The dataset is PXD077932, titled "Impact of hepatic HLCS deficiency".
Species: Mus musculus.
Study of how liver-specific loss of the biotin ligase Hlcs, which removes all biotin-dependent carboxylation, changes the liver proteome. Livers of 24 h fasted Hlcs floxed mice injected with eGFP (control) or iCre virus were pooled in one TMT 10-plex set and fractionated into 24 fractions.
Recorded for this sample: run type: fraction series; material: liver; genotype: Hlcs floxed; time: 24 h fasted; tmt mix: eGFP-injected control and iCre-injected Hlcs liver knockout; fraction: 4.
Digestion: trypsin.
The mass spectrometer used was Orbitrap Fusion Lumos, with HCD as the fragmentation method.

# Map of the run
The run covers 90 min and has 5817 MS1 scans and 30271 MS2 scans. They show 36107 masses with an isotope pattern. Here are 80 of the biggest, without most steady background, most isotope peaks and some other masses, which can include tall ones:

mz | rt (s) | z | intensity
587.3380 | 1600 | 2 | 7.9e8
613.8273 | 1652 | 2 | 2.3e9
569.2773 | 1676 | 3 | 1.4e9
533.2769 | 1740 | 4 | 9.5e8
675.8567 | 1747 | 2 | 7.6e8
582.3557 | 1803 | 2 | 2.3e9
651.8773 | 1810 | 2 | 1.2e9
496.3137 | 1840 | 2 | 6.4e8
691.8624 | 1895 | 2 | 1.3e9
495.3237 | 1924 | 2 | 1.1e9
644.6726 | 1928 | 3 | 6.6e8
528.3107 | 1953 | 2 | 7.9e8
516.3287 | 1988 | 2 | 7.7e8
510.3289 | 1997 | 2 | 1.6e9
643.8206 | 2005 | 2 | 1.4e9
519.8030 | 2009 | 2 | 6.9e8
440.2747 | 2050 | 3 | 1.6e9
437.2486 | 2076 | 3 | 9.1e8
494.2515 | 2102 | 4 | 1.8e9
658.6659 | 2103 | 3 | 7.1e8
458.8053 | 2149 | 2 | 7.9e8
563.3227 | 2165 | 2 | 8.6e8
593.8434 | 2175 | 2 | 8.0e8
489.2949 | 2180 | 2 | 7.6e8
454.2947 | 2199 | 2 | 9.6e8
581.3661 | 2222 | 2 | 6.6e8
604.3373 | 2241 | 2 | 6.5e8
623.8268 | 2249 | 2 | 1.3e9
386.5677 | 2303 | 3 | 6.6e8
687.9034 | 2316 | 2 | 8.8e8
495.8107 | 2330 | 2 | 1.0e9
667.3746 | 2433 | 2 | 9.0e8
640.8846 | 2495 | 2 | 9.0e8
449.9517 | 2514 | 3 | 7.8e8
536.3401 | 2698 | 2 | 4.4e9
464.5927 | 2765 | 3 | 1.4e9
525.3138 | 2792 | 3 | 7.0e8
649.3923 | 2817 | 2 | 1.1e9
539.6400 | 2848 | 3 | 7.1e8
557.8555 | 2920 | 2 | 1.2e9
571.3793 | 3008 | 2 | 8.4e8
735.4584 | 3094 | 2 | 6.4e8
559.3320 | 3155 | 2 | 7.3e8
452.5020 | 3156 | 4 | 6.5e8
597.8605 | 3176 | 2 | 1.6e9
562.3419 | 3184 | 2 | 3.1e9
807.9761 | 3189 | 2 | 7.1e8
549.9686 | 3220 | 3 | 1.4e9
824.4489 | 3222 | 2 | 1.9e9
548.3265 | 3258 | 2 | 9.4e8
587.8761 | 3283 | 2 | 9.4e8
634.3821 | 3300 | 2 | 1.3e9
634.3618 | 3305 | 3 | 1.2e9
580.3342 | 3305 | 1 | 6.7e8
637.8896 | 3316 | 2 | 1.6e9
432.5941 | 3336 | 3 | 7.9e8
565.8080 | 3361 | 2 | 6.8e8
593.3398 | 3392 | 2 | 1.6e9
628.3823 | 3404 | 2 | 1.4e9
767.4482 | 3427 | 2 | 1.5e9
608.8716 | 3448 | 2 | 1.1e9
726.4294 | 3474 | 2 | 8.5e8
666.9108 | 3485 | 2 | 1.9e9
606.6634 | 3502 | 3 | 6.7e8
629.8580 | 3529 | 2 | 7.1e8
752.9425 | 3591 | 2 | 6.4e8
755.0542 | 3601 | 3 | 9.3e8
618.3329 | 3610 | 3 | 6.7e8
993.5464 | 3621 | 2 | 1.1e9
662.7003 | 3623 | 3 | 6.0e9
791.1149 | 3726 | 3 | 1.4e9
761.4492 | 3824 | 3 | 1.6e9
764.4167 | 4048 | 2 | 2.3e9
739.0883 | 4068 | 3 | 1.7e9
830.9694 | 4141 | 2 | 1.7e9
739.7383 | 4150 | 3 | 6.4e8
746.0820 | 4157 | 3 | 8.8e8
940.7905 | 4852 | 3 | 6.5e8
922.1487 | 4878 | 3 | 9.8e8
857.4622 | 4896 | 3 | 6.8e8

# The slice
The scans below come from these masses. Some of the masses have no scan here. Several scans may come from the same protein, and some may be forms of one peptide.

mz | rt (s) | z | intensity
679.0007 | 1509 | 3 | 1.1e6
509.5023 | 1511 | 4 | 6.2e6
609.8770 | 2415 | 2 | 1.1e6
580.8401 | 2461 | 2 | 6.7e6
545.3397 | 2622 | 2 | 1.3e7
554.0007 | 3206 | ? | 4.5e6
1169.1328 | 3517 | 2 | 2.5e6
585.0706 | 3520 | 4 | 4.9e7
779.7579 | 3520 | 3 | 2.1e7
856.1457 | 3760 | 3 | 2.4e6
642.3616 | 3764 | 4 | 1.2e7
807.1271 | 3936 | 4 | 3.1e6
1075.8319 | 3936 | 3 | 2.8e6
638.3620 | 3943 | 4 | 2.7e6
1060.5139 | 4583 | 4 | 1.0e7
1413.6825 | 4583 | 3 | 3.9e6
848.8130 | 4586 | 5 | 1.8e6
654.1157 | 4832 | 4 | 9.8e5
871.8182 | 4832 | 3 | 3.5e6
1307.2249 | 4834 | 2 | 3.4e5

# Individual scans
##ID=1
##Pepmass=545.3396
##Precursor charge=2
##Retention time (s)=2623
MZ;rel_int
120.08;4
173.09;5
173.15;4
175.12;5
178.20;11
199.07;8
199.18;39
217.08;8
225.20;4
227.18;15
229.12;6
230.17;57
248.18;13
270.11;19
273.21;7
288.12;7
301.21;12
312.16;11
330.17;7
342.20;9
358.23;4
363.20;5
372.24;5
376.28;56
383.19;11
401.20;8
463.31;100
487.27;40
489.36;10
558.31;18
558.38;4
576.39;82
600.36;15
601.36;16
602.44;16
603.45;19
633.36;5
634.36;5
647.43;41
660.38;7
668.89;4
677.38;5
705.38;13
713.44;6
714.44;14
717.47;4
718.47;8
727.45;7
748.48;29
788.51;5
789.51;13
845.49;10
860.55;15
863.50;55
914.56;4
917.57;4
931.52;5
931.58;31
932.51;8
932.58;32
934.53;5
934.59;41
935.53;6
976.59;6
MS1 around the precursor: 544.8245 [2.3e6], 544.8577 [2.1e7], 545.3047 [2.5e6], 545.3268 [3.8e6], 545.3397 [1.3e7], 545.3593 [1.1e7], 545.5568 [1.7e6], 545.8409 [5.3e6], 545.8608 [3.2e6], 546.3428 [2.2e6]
What each peak is: 376.28 y1; 463.31 y2; 576.39 y3; 647.43 y4; 748.48 y5; 863.50 y6; 976.59 y7; 227.18 b2; 342.20 b3; 558.38 y3-18; 845.49 y6-18; 199.18 a2; 173.09 int TA; 199.07 int DT-18; 217.08 int DT; 229.12 int LD; 270.11 int DTA-18; 288.12 int DTA; 312.16 int LDT-18; 330.17 int LDT; 401.20 int LDTA; 230.17 whole tag
Rank 1: ILDTALSK(tmt) 99%
Source protein: Porphobilinogen deaminase (Hmbs, P22907)

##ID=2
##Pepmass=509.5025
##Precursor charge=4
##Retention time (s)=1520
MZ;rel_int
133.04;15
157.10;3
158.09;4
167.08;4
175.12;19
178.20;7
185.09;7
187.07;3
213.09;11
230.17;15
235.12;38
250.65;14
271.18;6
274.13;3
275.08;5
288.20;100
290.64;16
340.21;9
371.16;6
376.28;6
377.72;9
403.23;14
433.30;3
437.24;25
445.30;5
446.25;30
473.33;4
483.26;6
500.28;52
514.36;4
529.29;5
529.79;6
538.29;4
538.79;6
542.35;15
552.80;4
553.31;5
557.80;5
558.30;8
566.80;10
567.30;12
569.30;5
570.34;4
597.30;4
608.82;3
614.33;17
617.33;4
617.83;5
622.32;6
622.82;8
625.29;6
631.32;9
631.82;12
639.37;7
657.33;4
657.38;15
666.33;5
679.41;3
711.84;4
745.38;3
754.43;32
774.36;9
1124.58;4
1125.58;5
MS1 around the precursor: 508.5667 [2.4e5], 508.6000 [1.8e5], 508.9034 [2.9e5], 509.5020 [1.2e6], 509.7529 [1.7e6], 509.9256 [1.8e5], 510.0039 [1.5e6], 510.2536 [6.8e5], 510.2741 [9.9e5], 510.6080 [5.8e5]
What each peak is: 175.12 y1; 288.20 y2; 403.23 y3; 500.28 y4; 250.65 y4^2; 614.33 y5; 774.36 y6; 235.12 b2; 679.41 b4; 340.21 b4^2; 446.25 b6^2; 538.29 b8^2; 566.80 b9^2; 631.32 b10^2; 158.09 y1-17; 271.18 y2-17; 483.26 y4-17; 597.30 y5-17; 437.24 b6-18^2; 529.29 b8-18^2; 557.80 b9-18^2; 622.32 b10-18^2; 157.10 int PS-28; 167.08 int PS-18; 185.09 int PS; 187.07 int GE; 213.09 int PD; 275.08 int C(cam)N; 371.16 int PSGE; 445.30 int SK(tmt); 542.35 int PSK(tmt); 570.34 int K(tmt)PD; 657.38 int SK(tmt)PD; 754.43 int PSK(tmt)PD; 133.04 immonium C(cam); 230.17 whole tag; 529.79 b8-18^2 13C; 567.30 b9^2 13C; 622.82 b10-18^2 13C; 631.82 b10^2 13C
Rank 1: HPSK(tmt)PDPSGEC(cam)NPDLR 99%
Source protein: Histone-binding protein RBBP4 (Rbbp4, Q60972)

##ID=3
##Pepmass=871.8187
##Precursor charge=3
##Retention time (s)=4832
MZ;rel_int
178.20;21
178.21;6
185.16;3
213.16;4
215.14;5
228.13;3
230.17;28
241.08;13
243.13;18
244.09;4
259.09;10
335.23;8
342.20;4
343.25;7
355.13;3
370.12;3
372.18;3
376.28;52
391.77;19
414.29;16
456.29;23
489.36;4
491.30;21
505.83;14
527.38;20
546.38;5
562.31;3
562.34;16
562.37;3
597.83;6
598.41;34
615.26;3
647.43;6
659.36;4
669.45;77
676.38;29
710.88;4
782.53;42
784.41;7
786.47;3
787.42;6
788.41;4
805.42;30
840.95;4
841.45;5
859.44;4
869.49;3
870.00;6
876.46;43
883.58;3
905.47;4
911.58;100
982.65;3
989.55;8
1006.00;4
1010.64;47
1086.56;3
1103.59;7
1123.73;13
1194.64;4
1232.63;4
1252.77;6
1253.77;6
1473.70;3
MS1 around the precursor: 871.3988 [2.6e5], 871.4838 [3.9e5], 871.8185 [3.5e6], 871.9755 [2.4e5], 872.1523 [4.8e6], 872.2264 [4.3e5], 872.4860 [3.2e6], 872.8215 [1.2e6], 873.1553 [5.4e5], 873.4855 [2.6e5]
What each peak is: 376.28 y1; 491.30 y2; 562.34 y3; 676.38 y4; 805.42 y5; 876.46 y6; 989.55 y7; 1103.59 y8; 1232.63 y9; 343.25 b1; 414.29 b2; 527.38 b3; 598.41 b4; 669.45 b5; 782.53 b6; 911.58 b7; 1010.64 b8; 1123.73 b9; 1252.77 b10; 659.36 y4-17; 787.42 y5-18; 788.41 y5-17; 859.44 y6-17; 1086.56 y8-17; 1473.70 y11-17; 883.58 a7; 982.65 a8; 185.16 int VL-28; 213.16 int VL; 215.14 int LE-28; 228.13 int NL; 241.08 int EE-18; 243.13 int LE; 244.09 int EN; 259.09 int EE; 342.20 int LEV; 372.18 int LEE; 230.17 whole tag; 1253.77 b10 13C
Rank 1: (tmt)-IAIAALEVLEEENLAENADK(tmt) 99%
Source protein: Ornithine aminotransferase, mitochondrial (Oat, P29758)
Looks chimeric with: (tmt)-QFAPIHAEAPEFIEMSVEQEILVTGIK(tmt), charge 4, m/z 871.98; its peaks: 489.36 y2; 546.38 y3; 647.43 y4; 786.47 b5; 1194.64 b9

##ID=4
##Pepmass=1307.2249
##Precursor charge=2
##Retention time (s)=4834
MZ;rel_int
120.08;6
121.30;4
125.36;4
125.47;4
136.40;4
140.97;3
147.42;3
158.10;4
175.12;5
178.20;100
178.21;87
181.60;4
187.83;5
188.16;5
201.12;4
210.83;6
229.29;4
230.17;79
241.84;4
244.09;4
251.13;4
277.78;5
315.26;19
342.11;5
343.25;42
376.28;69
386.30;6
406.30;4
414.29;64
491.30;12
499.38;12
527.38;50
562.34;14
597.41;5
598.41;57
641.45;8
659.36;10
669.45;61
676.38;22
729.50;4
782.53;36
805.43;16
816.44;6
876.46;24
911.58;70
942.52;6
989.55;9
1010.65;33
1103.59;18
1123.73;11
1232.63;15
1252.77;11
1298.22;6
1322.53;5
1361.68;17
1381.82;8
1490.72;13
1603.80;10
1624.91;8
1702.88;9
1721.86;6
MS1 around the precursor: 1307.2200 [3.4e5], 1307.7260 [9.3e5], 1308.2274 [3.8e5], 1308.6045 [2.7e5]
Same neutral mass as scan 3, in a different charge state and at about the same time. Shared peaks include scan 3's y2, y3, y4, y5, y6, y7, y8 and y9.
What each peak is: 376.28 y1; 491.30 y2; 562.34 y3; 676.38 y4; 805.43 y5; 876.46 y6; 989.55 y7; 1103.59 y8; 1232.63 y9; 1361.68 y10; 1490.72 y11; 1603.80 y12; 1702.88 y13; 343.25 b1; 414.29 b2; 527.38 b3; 598.41 b4; 669.45 b5; 782.53 b6; 911.58 b7; 1010.65 b8; 1123.73 b9; 1252.77 b10; 1381.82 b11; 1624.91 b13; 659.36 y4-17; 315.26 a1; 386.30 a2; 499.38 a3; 641.45 a5; 1298.22 precursor-18^2; 244.09 int EN; 230.17 whole tag
Rank 1: (tmt)-IAIAALEVLEEENLAENADK(tmt) 99%
Source protein: Ornithine aminotransferase, mitochondrial (Oat, P29758)

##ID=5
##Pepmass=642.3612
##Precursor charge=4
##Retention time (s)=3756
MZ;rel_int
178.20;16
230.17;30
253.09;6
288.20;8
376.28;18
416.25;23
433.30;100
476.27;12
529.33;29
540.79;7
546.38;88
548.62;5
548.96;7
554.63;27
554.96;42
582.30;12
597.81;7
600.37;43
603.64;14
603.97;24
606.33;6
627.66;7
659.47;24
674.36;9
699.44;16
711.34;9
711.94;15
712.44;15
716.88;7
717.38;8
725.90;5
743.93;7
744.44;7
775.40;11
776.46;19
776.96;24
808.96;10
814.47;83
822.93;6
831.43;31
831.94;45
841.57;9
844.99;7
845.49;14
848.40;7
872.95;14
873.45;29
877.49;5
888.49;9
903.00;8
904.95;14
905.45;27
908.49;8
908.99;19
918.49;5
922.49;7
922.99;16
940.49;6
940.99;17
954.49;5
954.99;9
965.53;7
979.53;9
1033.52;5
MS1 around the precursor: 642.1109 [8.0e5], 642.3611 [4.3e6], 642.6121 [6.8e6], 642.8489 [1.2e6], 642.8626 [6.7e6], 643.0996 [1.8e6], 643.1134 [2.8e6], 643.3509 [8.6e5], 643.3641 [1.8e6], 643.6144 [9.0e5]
What each peak is: 376.28 y1; 433.30 y2; 546.38 y3; 659.47 y4; 743.93 y11^2; 416.25 b1; 529.33 b2; 600.37 b3; 699.44 b4; 814.47 b5; 476.27 b6^2; 540.79 b7^2; 597.81 b8^2; 831.43 b12^2; 554.63 b12^3; 904.95 b13^2; 603.64 b13^3; 954.49 b14^2; 674.36 b15^3; 841.57 y6-64; 711.94 y11-64^2; 716.88 b10-17^2; 822.93 b12-17^2; 253.09 int DH; 230.17 whole tag; 554.96 b12^3 13C; 603.97 b13^3 13C; 712.44 y11-64^2 13C; 717.38 b10-17^2 13C; 744.44 y11^2 13C; 831.94 b12^2 13C; 905.45 b13^2 13C; 954.99 b14^2 13C
Rank 1: (tmt)-WLAVDHENVRPDM(ox)VLLGK(tmt) 99%
Source protein: Ornithine aminotransferase, mitochondrial (Oat, P29758)

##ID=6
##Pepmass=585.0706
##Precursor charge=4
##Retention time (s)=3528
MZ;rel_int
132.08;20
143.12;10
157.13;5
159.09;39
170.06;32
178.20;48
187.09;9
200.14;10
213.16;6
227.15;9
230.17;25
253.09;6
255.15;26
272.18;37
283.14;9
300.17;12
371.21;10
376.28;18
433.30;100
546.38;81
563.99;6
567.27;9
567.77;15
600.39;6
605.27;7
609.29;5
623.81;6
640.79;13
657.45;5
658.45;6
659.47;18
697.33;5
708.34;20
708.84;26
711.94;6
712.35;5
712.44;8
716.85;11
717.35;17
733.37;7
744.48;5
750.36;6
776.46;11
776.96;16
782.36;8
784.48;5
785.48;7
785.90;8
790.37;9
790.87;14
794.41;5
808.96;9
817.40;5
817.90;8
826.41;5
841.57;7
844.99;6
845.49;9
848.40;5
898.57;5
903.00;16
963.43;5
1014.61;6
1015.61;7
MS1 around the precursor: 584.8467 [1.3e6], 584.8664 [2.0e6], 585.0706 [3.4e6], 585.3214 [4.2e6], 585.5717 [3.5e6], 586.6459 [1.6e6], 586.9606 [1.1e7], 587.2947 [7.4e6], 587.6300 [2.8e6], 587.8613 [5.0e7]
Against scan 5, this peptide measures about 229.16 Da lighter. Shared peaks include that scan's y1, y2, y3 and y4. Moved by the same mass, divided by the ion's charge: scan 5's b2 to 300.17, b3 to 371.21, b12^2 to 716.85, b13^2 to 790.37.
What each peak is: 376.28 y1; 433.30 y2; 546.38 y3; 659.47 y4; 300.17 b2; 371.21 b3; 716.85 b12^2; 790.37 b13^2; 841.57 y6-64; 708.34 b12-17^2; 272.18 a2; 159.09 immonium W; 230.17 whole tag; 708.84 b12-17^2 13C; 717.35 b12^2 13C; 790.87 b13^2 13C
Rank 1: WLAVDHENVRPDM(ox)VLLGK(tmt) 90%
Source protein: Ornithine aminotransferase, mitochondrial (Oat, P29758)

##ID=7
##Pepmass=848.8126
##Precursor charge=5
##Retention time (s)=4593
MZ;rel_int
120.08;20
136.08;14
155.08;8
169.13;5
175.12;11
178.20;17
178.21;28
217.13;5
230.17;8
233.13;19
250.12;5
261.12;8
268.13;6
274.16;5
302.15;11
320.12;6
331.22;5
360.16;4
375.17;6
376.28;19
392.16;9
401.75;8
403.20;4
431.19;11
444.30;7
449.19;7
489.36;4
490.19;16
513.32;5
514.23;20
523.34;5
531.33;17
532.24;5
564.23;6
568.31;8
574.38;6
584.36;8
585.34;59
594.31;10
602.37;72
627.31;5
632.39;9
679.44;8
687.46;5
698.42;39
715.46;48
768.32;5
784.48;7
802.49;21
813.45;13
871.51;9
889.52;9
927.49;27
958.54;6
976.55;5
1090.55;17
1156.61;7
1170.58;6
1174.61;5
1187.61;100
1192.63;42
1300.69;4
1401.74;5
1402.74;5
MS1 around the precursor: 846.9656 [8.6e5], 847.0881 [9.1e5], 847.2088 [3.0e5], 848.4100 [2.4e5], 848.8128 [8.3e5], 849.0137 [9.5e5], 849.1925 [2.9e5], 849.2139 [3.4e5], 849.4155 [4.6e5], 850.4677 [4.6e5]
What each peak is: 175.12 y1; 585.34 y5; 698.42 y6; 813.45 y7; 927.49 y8; 1090.55 y9; 1187.61 y10; 594.31 y10^2; 1300.69 y11; 1401.74 y12; 331.22 b1; 444.30 b2; 531.33 b3; 602.37 b4; 715.46 b5; 802.49 b6; 889.52 b7; 976.55 b8; 1192.63 b10; 568.31 y5-17; 1170.58 y10-17; 513.32 b3-18; 584.36 b4-18; 784.48 b6-18; 871.51 b7-18; 958.54 b8-18; 1174.61 b10-18; 574.38 a4; 687.46 a5; 155.08 int GP; 233.13 int PY-28; 261.12 int PY; 302.15 int FGP; 320.12 int DGF; 375.17 int PYN; 392.16 int PFM(ox); 431.19 int PGFE; 449.19 int GPFM(ox); 490.19 int PYND; 532.24 int PGFET; 564.23 int PTSYD; 120.08 immonium F; 136.08 immonium Y; 230.17 whole tag; 1402.74 y12 13C
Rank 1: (tmt)-TLSAISSSTDPTSYDGFGPFM(ox)PGFETIPYNDLPALER at M+1 60%; else (tmt)-TLSAISSSTDPTSYDGFGPFMP(ox)GFETIPYNDLPALER at M+1 30%
Same sequence; the site is what is uncertain.
Source protein: Ornithine aminotransferase, mitochondrial (Oat, P29758)

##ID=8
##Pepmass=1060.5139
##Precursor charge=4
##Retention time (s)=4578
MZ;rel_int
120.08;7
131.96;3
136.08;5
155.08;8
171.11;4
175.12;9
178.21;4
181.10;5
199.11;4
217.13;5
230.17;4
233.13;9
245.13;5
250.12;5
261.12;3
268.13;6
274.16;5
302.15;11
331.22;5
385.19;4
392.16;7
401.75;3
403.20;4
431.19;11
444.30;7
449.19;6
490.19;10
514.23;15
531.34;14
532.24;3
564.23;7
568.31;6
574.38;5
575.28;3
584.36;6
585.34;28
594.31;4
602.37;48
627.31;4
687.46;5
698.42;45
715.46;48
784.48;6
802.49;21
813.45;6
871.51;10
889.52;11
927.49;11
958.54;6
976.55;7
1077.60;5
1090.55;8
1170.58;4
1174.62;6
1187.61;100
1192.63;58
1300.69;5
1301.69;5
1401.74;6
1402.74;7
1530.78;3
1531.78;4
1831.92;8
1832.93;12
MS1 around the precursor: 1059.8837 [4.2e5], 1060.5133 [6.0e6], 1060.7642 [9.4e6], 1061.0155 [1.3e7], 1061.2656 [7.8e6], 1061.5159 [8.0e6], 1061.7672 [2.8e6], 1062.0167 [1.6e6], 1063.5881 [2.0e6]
What each peak is: 175.12 y1; 585.34 y5; 698.42 y6; 813.45 y7; 927.49 y8; 1090.55 y9; 1187.61 y10; 594.31 y10^2; 1300.69 y11; 1401.74 y12; 1530.78 y13; 1831.92 y16; 331.22 b1; 444.30 b2; 531.34 b3; 602.37 b4; 715.46 b5; 802.49 b6; 889.52 b7; 976.55 b8; 1077.60 b9; 1192.63 b10; 568.31 y5-17; 1170.58 y10-17; 584.36 b4-18; 784.48 b6-18; 871.51 b7-18; 958.54 b8-18; 1174.62 b10-18; 574.38 a4; 687.46 a5; 155.08 int GP; 171.11 int PT-28; 181.10 int PT-18; 199.11 int PT; 217.13 int PF-28; 233.13 int PY-28; 245.13 int PF; 261.12 int PY; 302.15 int FGP; 392.16 int PFM(ox); 431.19 int PGFE; 449.19 int GPFM(ox); 490.19 int PYND; 532.24 int PGFET; 564.23 int PTSYD; 120.08 immonium F; 136.08 immonium Y; 230.17 whole tag; 1301.69 y11 13C; 1402.74 y12 13C; 1531.78 y13 13C; 1832.93 y16 13C
Rank 1: (tmt)-TLSAISSSTDPTSYDGFGPFM(ox)PGFETIPYNDLPALER 99%
Source protein: Ornithine aminotransferase, mitochondrial (Oat, P29758)

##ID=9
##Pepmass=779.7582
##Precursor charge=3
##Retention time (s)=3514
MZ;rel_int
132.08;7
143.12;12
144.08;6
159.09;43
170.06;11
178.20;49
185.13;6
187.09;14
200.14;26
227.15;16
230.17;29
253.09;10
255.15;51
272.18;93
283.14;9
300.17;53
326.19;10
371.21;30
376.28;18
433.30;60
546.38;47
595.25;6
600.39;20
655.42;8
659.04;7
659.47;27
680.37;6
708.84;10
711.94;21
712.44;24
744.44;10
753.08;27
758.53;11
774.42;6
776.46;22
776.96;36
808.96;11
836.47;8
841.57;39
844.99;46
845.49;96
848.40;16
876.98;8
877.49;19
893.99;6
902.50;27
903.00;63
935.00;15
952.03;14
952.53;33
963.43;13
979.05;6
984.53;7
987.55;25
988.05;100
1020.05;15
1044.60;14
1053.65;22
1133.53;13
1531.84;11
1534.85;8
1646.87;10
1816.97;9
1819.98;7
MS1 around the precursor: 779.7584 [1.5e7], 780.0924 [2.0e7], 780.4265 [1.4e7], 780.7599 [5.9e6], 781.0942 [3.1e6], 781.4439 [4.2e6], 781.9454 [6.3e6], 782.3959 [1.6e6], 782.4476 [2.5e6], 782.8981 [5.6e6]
Same neutral mass as scan 6, in a different charge state and at about the same time. Recurring here: that scan's b2, b3, y1, y2, y3 and y4.
What each peak is: 376.28 y1; 433.30 y2; 546.38 y3; 659.47 y4; 758.53 y5; 876.98 y13^2; 300.17 b2; 371.21 b3; 841.57 y6-64; 1053.65 y8-64; 844.99 y13-64^2; 272.18 a2; 159.09 immonium W; 230.17 whole tag
Rank 1: WLAVDHENVRPDM(ox)VLLGK(tmt) 85%
Source protein: Ornithine aminotransferase, mitochondrial (Oat, P29758)

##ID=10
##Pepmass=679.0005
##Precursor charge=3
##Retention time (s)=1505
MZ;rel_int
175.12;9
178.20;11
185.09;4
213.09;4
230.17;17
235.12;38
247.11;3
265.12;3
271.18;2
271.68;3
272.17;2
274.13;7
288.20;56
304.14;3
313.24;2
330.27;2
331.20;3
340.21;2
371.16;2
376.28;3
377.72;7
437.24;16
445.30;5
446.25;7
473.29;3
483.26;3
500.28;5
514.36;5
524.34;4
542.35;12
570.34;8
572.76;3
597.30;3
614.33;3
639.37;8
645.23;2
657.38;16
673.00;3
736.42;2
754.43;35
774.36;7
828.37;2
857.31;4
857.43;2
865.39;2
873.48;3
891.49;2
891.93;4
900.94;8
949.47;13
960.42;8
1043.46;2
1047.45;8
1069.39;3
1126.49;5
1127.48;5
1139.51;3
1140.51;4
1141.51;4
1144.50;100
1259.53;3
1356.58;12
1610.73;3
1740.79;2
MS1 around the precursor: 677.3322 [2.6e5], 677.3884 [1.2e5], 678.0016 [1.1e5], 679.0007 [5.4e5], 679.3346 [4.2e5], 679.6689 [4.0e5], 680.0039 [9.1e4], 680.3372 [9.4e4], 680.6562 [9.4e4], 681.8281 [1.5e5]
Same neutral mass as scan 2, at another charge and at about the same time. The peaks in common include that scan's b2, b4^2, b6^2, y1, y2, y4, y5 and y6.
What each peak is: 175.12 y1; 288.20 y2; 500.28 y4; 614.33 y5; 774.36 y6; 960.42 y8; 1047.45 y9; 1144.50 y10; 572.76 y10^2; 1259.53 y11; 1356.58 y12; 857.43 y13^2; 900.94 y14^2; 949.47 y15^2; 235.12 b2; 340.21 b4^2; 891.49 b6; 446.25 b6^2; 271.18 y2-17; 483.26 y4-17; 597.30 y5-17; 1126.49 y10-18; 1127.48 y10-17; 891.93 y14-18^2; 304.14 b3-18; 331.20 b4-18^2; 873.48 b6-18; 437.24 b6-18^2; 865.39 b14-18^2; 673.00 precursor-18^3; 185.09 int PS; 213.09 int PD; 371.16 int PSGE; 445.30 int SK(tmt); 524.34 int PSK(tmt)-18; 542.35 int PSK(tmt); 570.34 int K(tmt)PD; 645.23 int PSGEC(cam)N; 657.38 int SK(tmt)PD; 754.43 int PSK(tmt)PD; 230.17 whole tag
Rank 1: HPSK(tmt)PDPSGEC(cam)NPDLR 99%
Source protein: Histone-binding protein RBBP4 (Rbbp4, Q60972)

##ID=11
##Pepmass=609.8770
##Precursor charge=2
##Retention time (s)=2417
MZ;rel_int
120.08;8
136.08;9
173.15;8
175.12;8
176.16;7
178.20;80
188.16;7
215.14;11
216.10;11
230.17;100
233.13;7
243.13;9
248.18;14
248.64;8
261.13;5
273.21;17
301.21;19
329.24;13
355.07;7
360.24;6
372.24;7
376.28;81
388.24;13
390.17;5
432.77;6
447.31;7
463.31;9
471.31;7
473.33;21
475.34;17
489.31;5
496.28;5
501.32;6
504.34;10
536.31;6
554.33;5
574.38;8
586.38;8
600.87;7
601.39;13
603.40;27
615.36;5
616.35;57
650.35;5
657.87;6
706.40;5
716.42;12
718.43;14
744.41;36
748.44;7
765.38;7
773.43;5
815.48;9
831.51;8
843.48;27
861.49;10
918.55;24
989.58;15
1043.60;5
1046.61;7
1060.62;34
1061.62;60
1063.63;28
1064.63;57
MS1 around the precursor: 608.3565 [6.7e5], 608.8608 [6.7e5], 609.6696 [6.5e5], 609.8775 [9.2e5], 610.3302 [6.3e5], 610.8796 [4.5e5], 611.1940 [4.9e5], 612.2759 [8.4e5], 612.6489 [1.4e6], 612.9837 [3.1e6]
What each peak is: 376.28 y1; 475.34 y2; 603.40 y3; 718.43 y4; 831.51 y5; 918.55 y6; 301.21 b1; 388.24 b2; 501.32 b3; 616.35 b4; 744.41 b5; 843.48 b6; 586.38 y3-17; 273.21 a1; 360.24 a2; 473.33 a3; 716.42 a5; 815.48 a6; 600.87 precursor-18^2; 230.17 whole tag
Rank 1: (tmt)-ASLDQVK(tmt) 99%
Source protein: DNA-directed RNA polymerase III subunit RPC3 (Polr3c, Q9D483)

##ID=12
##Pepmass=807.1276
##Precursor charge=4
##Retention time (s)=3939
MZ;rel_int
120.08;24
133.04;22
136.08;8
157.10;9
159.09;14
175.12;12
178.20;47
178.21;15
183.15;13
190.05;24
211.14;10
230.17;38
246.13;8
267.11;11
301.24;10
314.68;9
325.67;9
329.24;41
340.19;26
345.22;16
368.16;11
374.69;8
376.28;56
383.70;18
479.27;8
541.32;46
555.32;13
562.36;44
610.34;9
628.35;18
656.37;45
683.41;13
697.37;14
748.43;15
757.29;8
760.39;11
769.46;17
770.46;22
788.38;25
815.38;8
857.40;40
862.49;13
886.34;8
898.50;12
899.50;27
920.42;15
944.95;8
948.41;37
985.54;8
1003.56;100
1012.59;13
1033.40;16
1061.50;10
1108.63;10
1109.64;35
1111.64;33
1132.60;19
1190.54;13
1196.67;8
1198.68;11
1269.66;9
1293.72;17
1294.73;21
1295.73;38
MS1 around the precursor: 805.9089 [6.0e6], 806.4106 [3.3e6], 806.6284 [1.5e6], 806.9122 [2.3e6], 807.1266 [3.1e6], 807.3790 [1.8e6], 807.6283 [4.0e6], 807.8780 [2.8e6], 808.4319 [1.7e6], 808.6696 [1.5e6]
What each peak is: 376.28 y1; 562.36 y2; 748.43 y3; 1003.56 y6; 1132.60 y7; 1269.66 y8; 944.95 y14^2; 329.24 b1; 541.32 b3; 628.35 b4; 788.38 b5; 948.41 b6; 1061.50 b7; 1190.54 b8; 985.54 y6-18; 610.34 b4-18; 301.24 a1; 760.39 a5; 920.42 a6; 120.08 immonium F; 133.04 immonium C(cam); 159.09 immonium W; 230.17 whole tag
Rank 1: (tmt)-VPDSC(cam)C(cam)LEFSDSC(cam)GLHEPGTWWK(tmt) 99%
Source protein: Tetraspanin-4 (Tspan4, Q9DCK3)

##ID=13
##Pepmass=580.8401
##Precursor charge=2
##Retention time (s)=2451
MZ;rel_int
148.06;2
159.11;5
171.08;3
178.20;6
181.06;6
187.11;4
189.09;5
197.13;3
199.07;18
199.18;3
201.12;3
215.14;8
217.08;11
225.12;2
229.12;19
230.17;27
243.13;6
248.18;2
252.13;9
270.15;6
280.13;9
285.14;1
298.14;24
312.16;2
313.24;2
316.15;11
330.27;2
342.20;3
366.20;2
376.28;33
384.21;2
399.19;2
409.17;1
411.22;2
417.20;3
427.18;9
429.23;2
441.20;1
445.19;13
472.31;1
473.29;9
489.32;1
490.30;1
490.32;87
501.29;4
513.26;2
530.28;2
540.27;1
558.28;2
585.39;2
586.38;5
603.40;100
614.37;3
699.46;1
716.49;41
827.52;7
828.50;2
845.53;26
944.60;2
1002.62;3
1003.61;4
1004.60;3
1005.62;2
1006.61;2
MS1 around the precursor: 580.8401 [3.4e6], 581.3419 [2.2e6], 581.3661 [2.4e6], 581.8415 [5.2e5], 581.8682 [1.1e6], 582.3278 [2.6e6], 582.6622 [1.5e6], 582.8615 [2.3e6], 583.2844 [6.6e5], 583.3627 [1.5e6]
What each peak is: 376.28 y1; 490.32 y2; 603.40 y3; 716.49 y4; 845.53 y5; 944.60 y6; 217.08 b2; 316.15 b3; 445.19 b4; 558.28 b5; 472.31 y2-18; 473.29 y2-17; 585.39 y3-18; 586.38 y3-17; 699.46 y4-17; 827.52 y5-18; 828.50 y5-17; 199.07 b2-18; 298.14 b3-18; 427.18 b4-18; 540.27 b5-18; 189.09 a2; 417.20 a4; 530.28 a5; 159.11 int SV-28; 187.11 int SV; 201.12 int VE-28; 215.14 int EI-28; 225.12 int EI-18; 229.12 int VE; 243.13 int EI; 342.20 int VEI; 429.23 int SVEI; 230.17 whole tag
Rank 1: ESVEIINK(tmt) 99%
Source protein: Ornithine aminotransferase, mitochondrial (Oat, P29758)

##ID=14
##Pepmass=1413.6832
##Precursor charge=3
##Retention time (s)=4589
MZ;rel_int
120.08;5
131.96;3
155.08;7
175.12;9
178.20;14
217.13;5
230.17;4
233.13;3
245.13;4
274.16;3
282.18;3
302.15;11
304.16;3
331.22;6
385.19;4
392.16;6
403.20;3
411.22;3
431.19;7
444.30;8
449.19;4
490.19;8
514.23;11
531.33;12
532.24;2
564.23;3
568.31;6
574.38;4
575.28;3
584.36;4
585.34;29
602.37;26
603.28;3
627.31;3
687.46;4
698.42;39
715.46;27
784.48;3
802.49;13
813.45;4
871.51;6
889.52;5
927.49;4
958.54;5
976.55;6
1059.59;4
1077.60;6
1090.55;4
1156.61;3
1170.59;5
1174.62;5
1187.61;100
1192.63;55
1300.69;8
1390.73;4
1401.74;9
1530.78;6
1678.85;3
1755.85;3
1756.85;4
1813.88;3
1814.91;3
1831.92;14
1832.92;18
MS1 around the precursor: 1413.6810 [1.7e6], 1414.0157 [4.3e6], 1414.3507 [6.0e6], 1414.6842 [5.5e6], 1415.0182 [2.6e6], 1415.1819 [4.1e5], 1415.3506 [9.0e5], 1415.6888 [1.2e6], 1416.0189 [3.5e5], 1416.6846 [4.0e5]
Same neutral mass as scan 8, in a different charge state and at about the same time. The peaks in common include that scan's y7, y8, y9, y10, y11, y12, y13 and y16.
What each peak is: 175.12 y1; 304.16 y2; 585.34 y5; 698.42 y6; 813.45 y7; 927.49 y8; 1090.55 y9; 1187.61 y10; 1300.69 y11; 1401.74 y12; 1530.78 y13; 1831.92 y16; 331.22 b1; 444.30 b2; 531.33 b3; 602.37 b4; 715.46 b5; 802.49 b6; 889.52 b7; 976.55 b8; 1077.60 b9; 1192.63 b10; 1390.73 b12; 1755.85 b15; 568.31 y5-17; 1170.59 y10-17; 1814.91 y16-17; 584.36 b4-18; 784.48 b6-18; 871.51 b7-18; 958.54 b8-18; 1059.59 b9-18; 1174.62 b10-18; 574.38 a4; 687.46 a5; 155.08 int GP; 217.13 int PF-28; 245.13 int PF; 282.18 int LPA; 302.15 int FGP; 392.16 int PFM(ox); 411.22 int PALE; 431.19 int PGFE; 449.19 int GPFM(ox); 490.19 int PYND; 532.24 int PGFET; 564.23 int PTSYD; 603.28 int PYNDL; 120.08 immonium F; 230.17 whole tag; 1756.85 b15 13C; 1832.92 y16 13C
Rank 1: (tmt)-TLSAISSSTDPTSYDGFGPFM(ox)PGFETIPYNDLPALER 99%
Source protein: Ornithine aminotransferase, mitochondrial (Oat, P29758)

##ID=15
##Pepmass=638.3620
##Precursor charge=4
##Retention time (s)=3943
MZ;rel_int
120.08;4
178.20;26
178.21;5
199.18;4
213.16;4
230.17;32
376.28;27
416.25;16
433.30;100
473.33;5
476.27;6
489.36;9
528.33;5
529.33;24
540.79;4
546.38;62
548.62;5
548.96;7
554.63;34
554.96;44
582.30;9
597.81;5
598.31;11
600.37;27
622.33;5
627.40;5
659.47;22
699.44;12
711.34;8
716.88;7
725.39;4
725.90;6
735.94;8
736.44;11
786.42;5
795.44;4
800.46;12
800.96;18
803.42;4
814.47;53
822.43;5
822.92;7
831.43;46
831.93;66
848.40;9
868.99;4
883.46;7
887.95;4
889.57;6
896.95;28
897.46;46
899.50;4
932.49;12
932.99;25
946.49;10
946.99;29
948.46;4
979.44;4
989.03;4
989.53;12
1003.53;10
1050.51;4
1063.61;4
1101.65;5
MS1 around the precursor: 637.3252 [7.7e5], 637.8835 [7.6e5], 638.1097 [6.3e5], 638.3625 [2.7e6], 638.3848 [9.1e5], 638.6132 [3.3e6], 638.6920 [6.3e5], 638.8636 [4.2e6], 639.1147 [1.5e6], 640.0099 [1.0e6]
Against scan 5, this peptide measures about 16.00 Da lighter. The peaks in common include scan 5's b7^2, b8^2, b12^2, b12^3, y1, y2, y3 and y4. Shifted by that mass, divided by the ion's charge: that scan's b13^2 to 896.95, b13^3 to 598.31, b14^2 to 946.49, y11^2 to 735.94.
What each peak is: 376.28 y1; 433.30 y2; 546.38 y3; 659.47 y4; 889.57 y6; 1101.65 y8; 735.94 y11^2; 800.46 y12^2; 868.99 y13^2; 416.25 b1; 529.33 b2; 600.37 b3; 699.44 b4; 814.47 b5; 476.27 b6^2; 540.79 b7^2; 597.81 b8^2; 725.39 b10^2; 831.43 b12^2; 554.63 b12^3; 896.95 b13^2; 598.31 b13^3; 946.49 b14^2; 716.88 b10-17^2; 822.43 b12-18^2; 822.92 b12-17^2; 887.95 b13-18^2; 213.16 int VL; 230.17 whole tag; 554.96 b12^3 13C; 725.90 b10^2 13C; 736.44 y11^2 13C; 800.96 y12^2 13C; 831.93 b12^2 13C; 897.46 b13^2 13C
Rank 1: (tmt)-WLAVDHENVRPDMVLLGK(tmt) 99%
Source protein: Ornithine aminotransferase, mitochondrial (Oat, P29758)

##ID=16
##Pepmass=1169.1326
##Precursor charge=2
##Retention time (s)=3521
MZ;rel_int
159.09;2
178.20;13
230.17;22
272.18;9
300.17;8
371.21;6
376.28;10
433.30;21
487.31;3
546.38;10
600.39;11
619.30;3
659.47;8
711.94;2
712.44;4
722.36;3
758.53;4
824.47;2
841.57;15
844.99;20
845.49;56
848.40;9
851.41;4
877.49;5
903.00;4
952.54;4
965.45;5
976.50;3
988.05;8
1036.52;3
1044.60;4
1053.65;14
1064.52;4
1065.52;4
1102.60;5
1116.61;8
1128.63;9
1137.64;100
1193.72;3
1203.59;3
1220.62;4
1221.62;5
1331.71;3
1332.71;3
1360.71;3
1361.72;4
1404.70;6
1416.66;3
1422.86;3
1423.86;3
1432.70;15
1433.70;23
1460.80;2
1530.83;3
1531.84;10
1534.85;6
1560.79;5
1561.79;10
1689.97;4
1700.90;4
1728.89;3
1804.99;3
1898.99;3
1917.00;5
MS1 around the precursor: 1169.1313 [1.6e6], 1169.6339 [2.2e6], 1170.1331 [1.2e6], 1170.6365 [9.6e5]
Same neutral mass as scan 9, in a different charge state and at about the same time. Shared peaks include that scan's b2, b3, y1, y2, y3, y4 and y5.
What each peak is: 376.28 y1; 433.30 y2; 546.38 y3; 659.47 y4; 758.53 y5; 300.17 b2; 371.21 b3; 722.36 b6; 851.41 b7; 965.45 b8; 1064.52 b9; 1220.62 b10; 1432.70 b12; 841.57 y6-64; 1053.65 y8-64; 1422.86 y11-64; 1203.59 b10-17; 272.18 a2; 1036.52 a9; 1404.70 a12; 159.09 immonium W; 230.17 whole tag; 1065.52 b9 13C; 1221.62 b10 13C; 1423.86 y11-64 13C; 1433.70 b12 13C
Rank 1: WLAVDHENVRPDM(ox)VLLGK(tmt) 99%
Source protein: Ornithine aminotransferase, mitochondrial (Oat, P29758)

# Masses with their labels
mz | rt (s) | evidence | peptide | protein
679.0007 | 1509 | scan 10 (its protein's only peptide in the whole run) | HPSK(tmt)PDPSGEC(cam)NPDLR | Rbbp4 (rests on one peptide)
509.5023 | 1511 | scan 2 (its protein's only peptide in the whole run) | HPSK(tmt)PDPSGEC(cam)NPDLR | Rbbp4 (rests on one peptide)
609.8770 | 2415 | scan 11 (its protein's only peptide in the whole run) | (tmt)-ASLDQVK(tmt) | Polr3c (rests on one peptide)
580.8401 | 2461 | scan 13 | ESVEIINK(tmt) | Oat
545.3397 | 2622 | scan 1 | ILDTALSK(tmt) | Hmbs
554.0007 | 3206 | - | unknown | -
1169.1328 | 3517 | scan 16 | WLAVDHENVRPDM(ox)VLLGK(tmt) | Oat
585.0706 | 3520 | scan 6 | WLAVDHENVRPDM(ox)VLLGK(tmt) | Oat
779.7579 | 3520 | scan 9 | WLAVDHENVRPDM(ox)VLLGK(tmt) | Oat
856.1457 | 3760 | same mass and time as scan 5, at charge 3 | (tmt)-WLAVDHENVRPDM(ox)VLLGK(tmt) | Oat
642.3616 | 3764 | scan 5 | (tmt)-WLAVDHENVRPDM(ox)VLLGK(tmt) | Oat
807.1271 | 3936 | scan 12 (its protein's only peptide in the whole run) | (tmt)-VPDSC(cam)C(cam)LEFSDSC(cam)GLHEPGTWWK(tmt) | Tspan4 (rests on one peptide)
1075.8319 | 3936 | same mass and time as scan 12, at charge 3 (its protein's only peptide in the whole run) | (tmt)-VPDSC(cam)C(cam)LEFSDSC(cam)GLHEPGTWWK(tmt) | Tspan4 (rests on one peptide)
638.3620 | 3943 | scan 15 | (tmt)-WLAVDHENVRPDMVLLGK(tmt) | Oat
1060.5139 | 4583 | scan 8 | (tmt)-TLSAISSSTDPTSYDGFGPFM(ox)PGFETIPYNDLPALER | Oat
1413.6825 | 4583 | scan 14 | (tmt)-TLSAISSSTDPTSYDGFGPFM(ox)PGFETIPYNDLPALER | Oat
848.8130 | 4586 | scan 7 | (tmt)-TLSAISSSTDPTSYDGFGPFM(ox)PGFETIPYNDLPALER at M+1 (site uncertain) | Oat
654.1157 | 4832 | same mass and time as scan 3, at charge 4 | (tmt)-IAIAALEVLEEENLAENADK(tmt) | Oat
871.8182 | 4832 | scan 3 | (tmt)-IAIAALEVLEEENLAENADK(tmt) | Oat
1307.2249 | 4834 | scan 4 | (tmt)-IAIAALEVLEEENLAENADK(tmt) | Oat

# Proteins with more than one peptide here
- Scans 3, 4, 5, 6, 7, 8, 9, 13, 14, 15 and 16: 4 peptides of Ornithine aminotransferase, mitochondrial (Oat, P29758). These scans cover residues 181-217, 275-292, 332-351 and 427-434 of its 439 residues.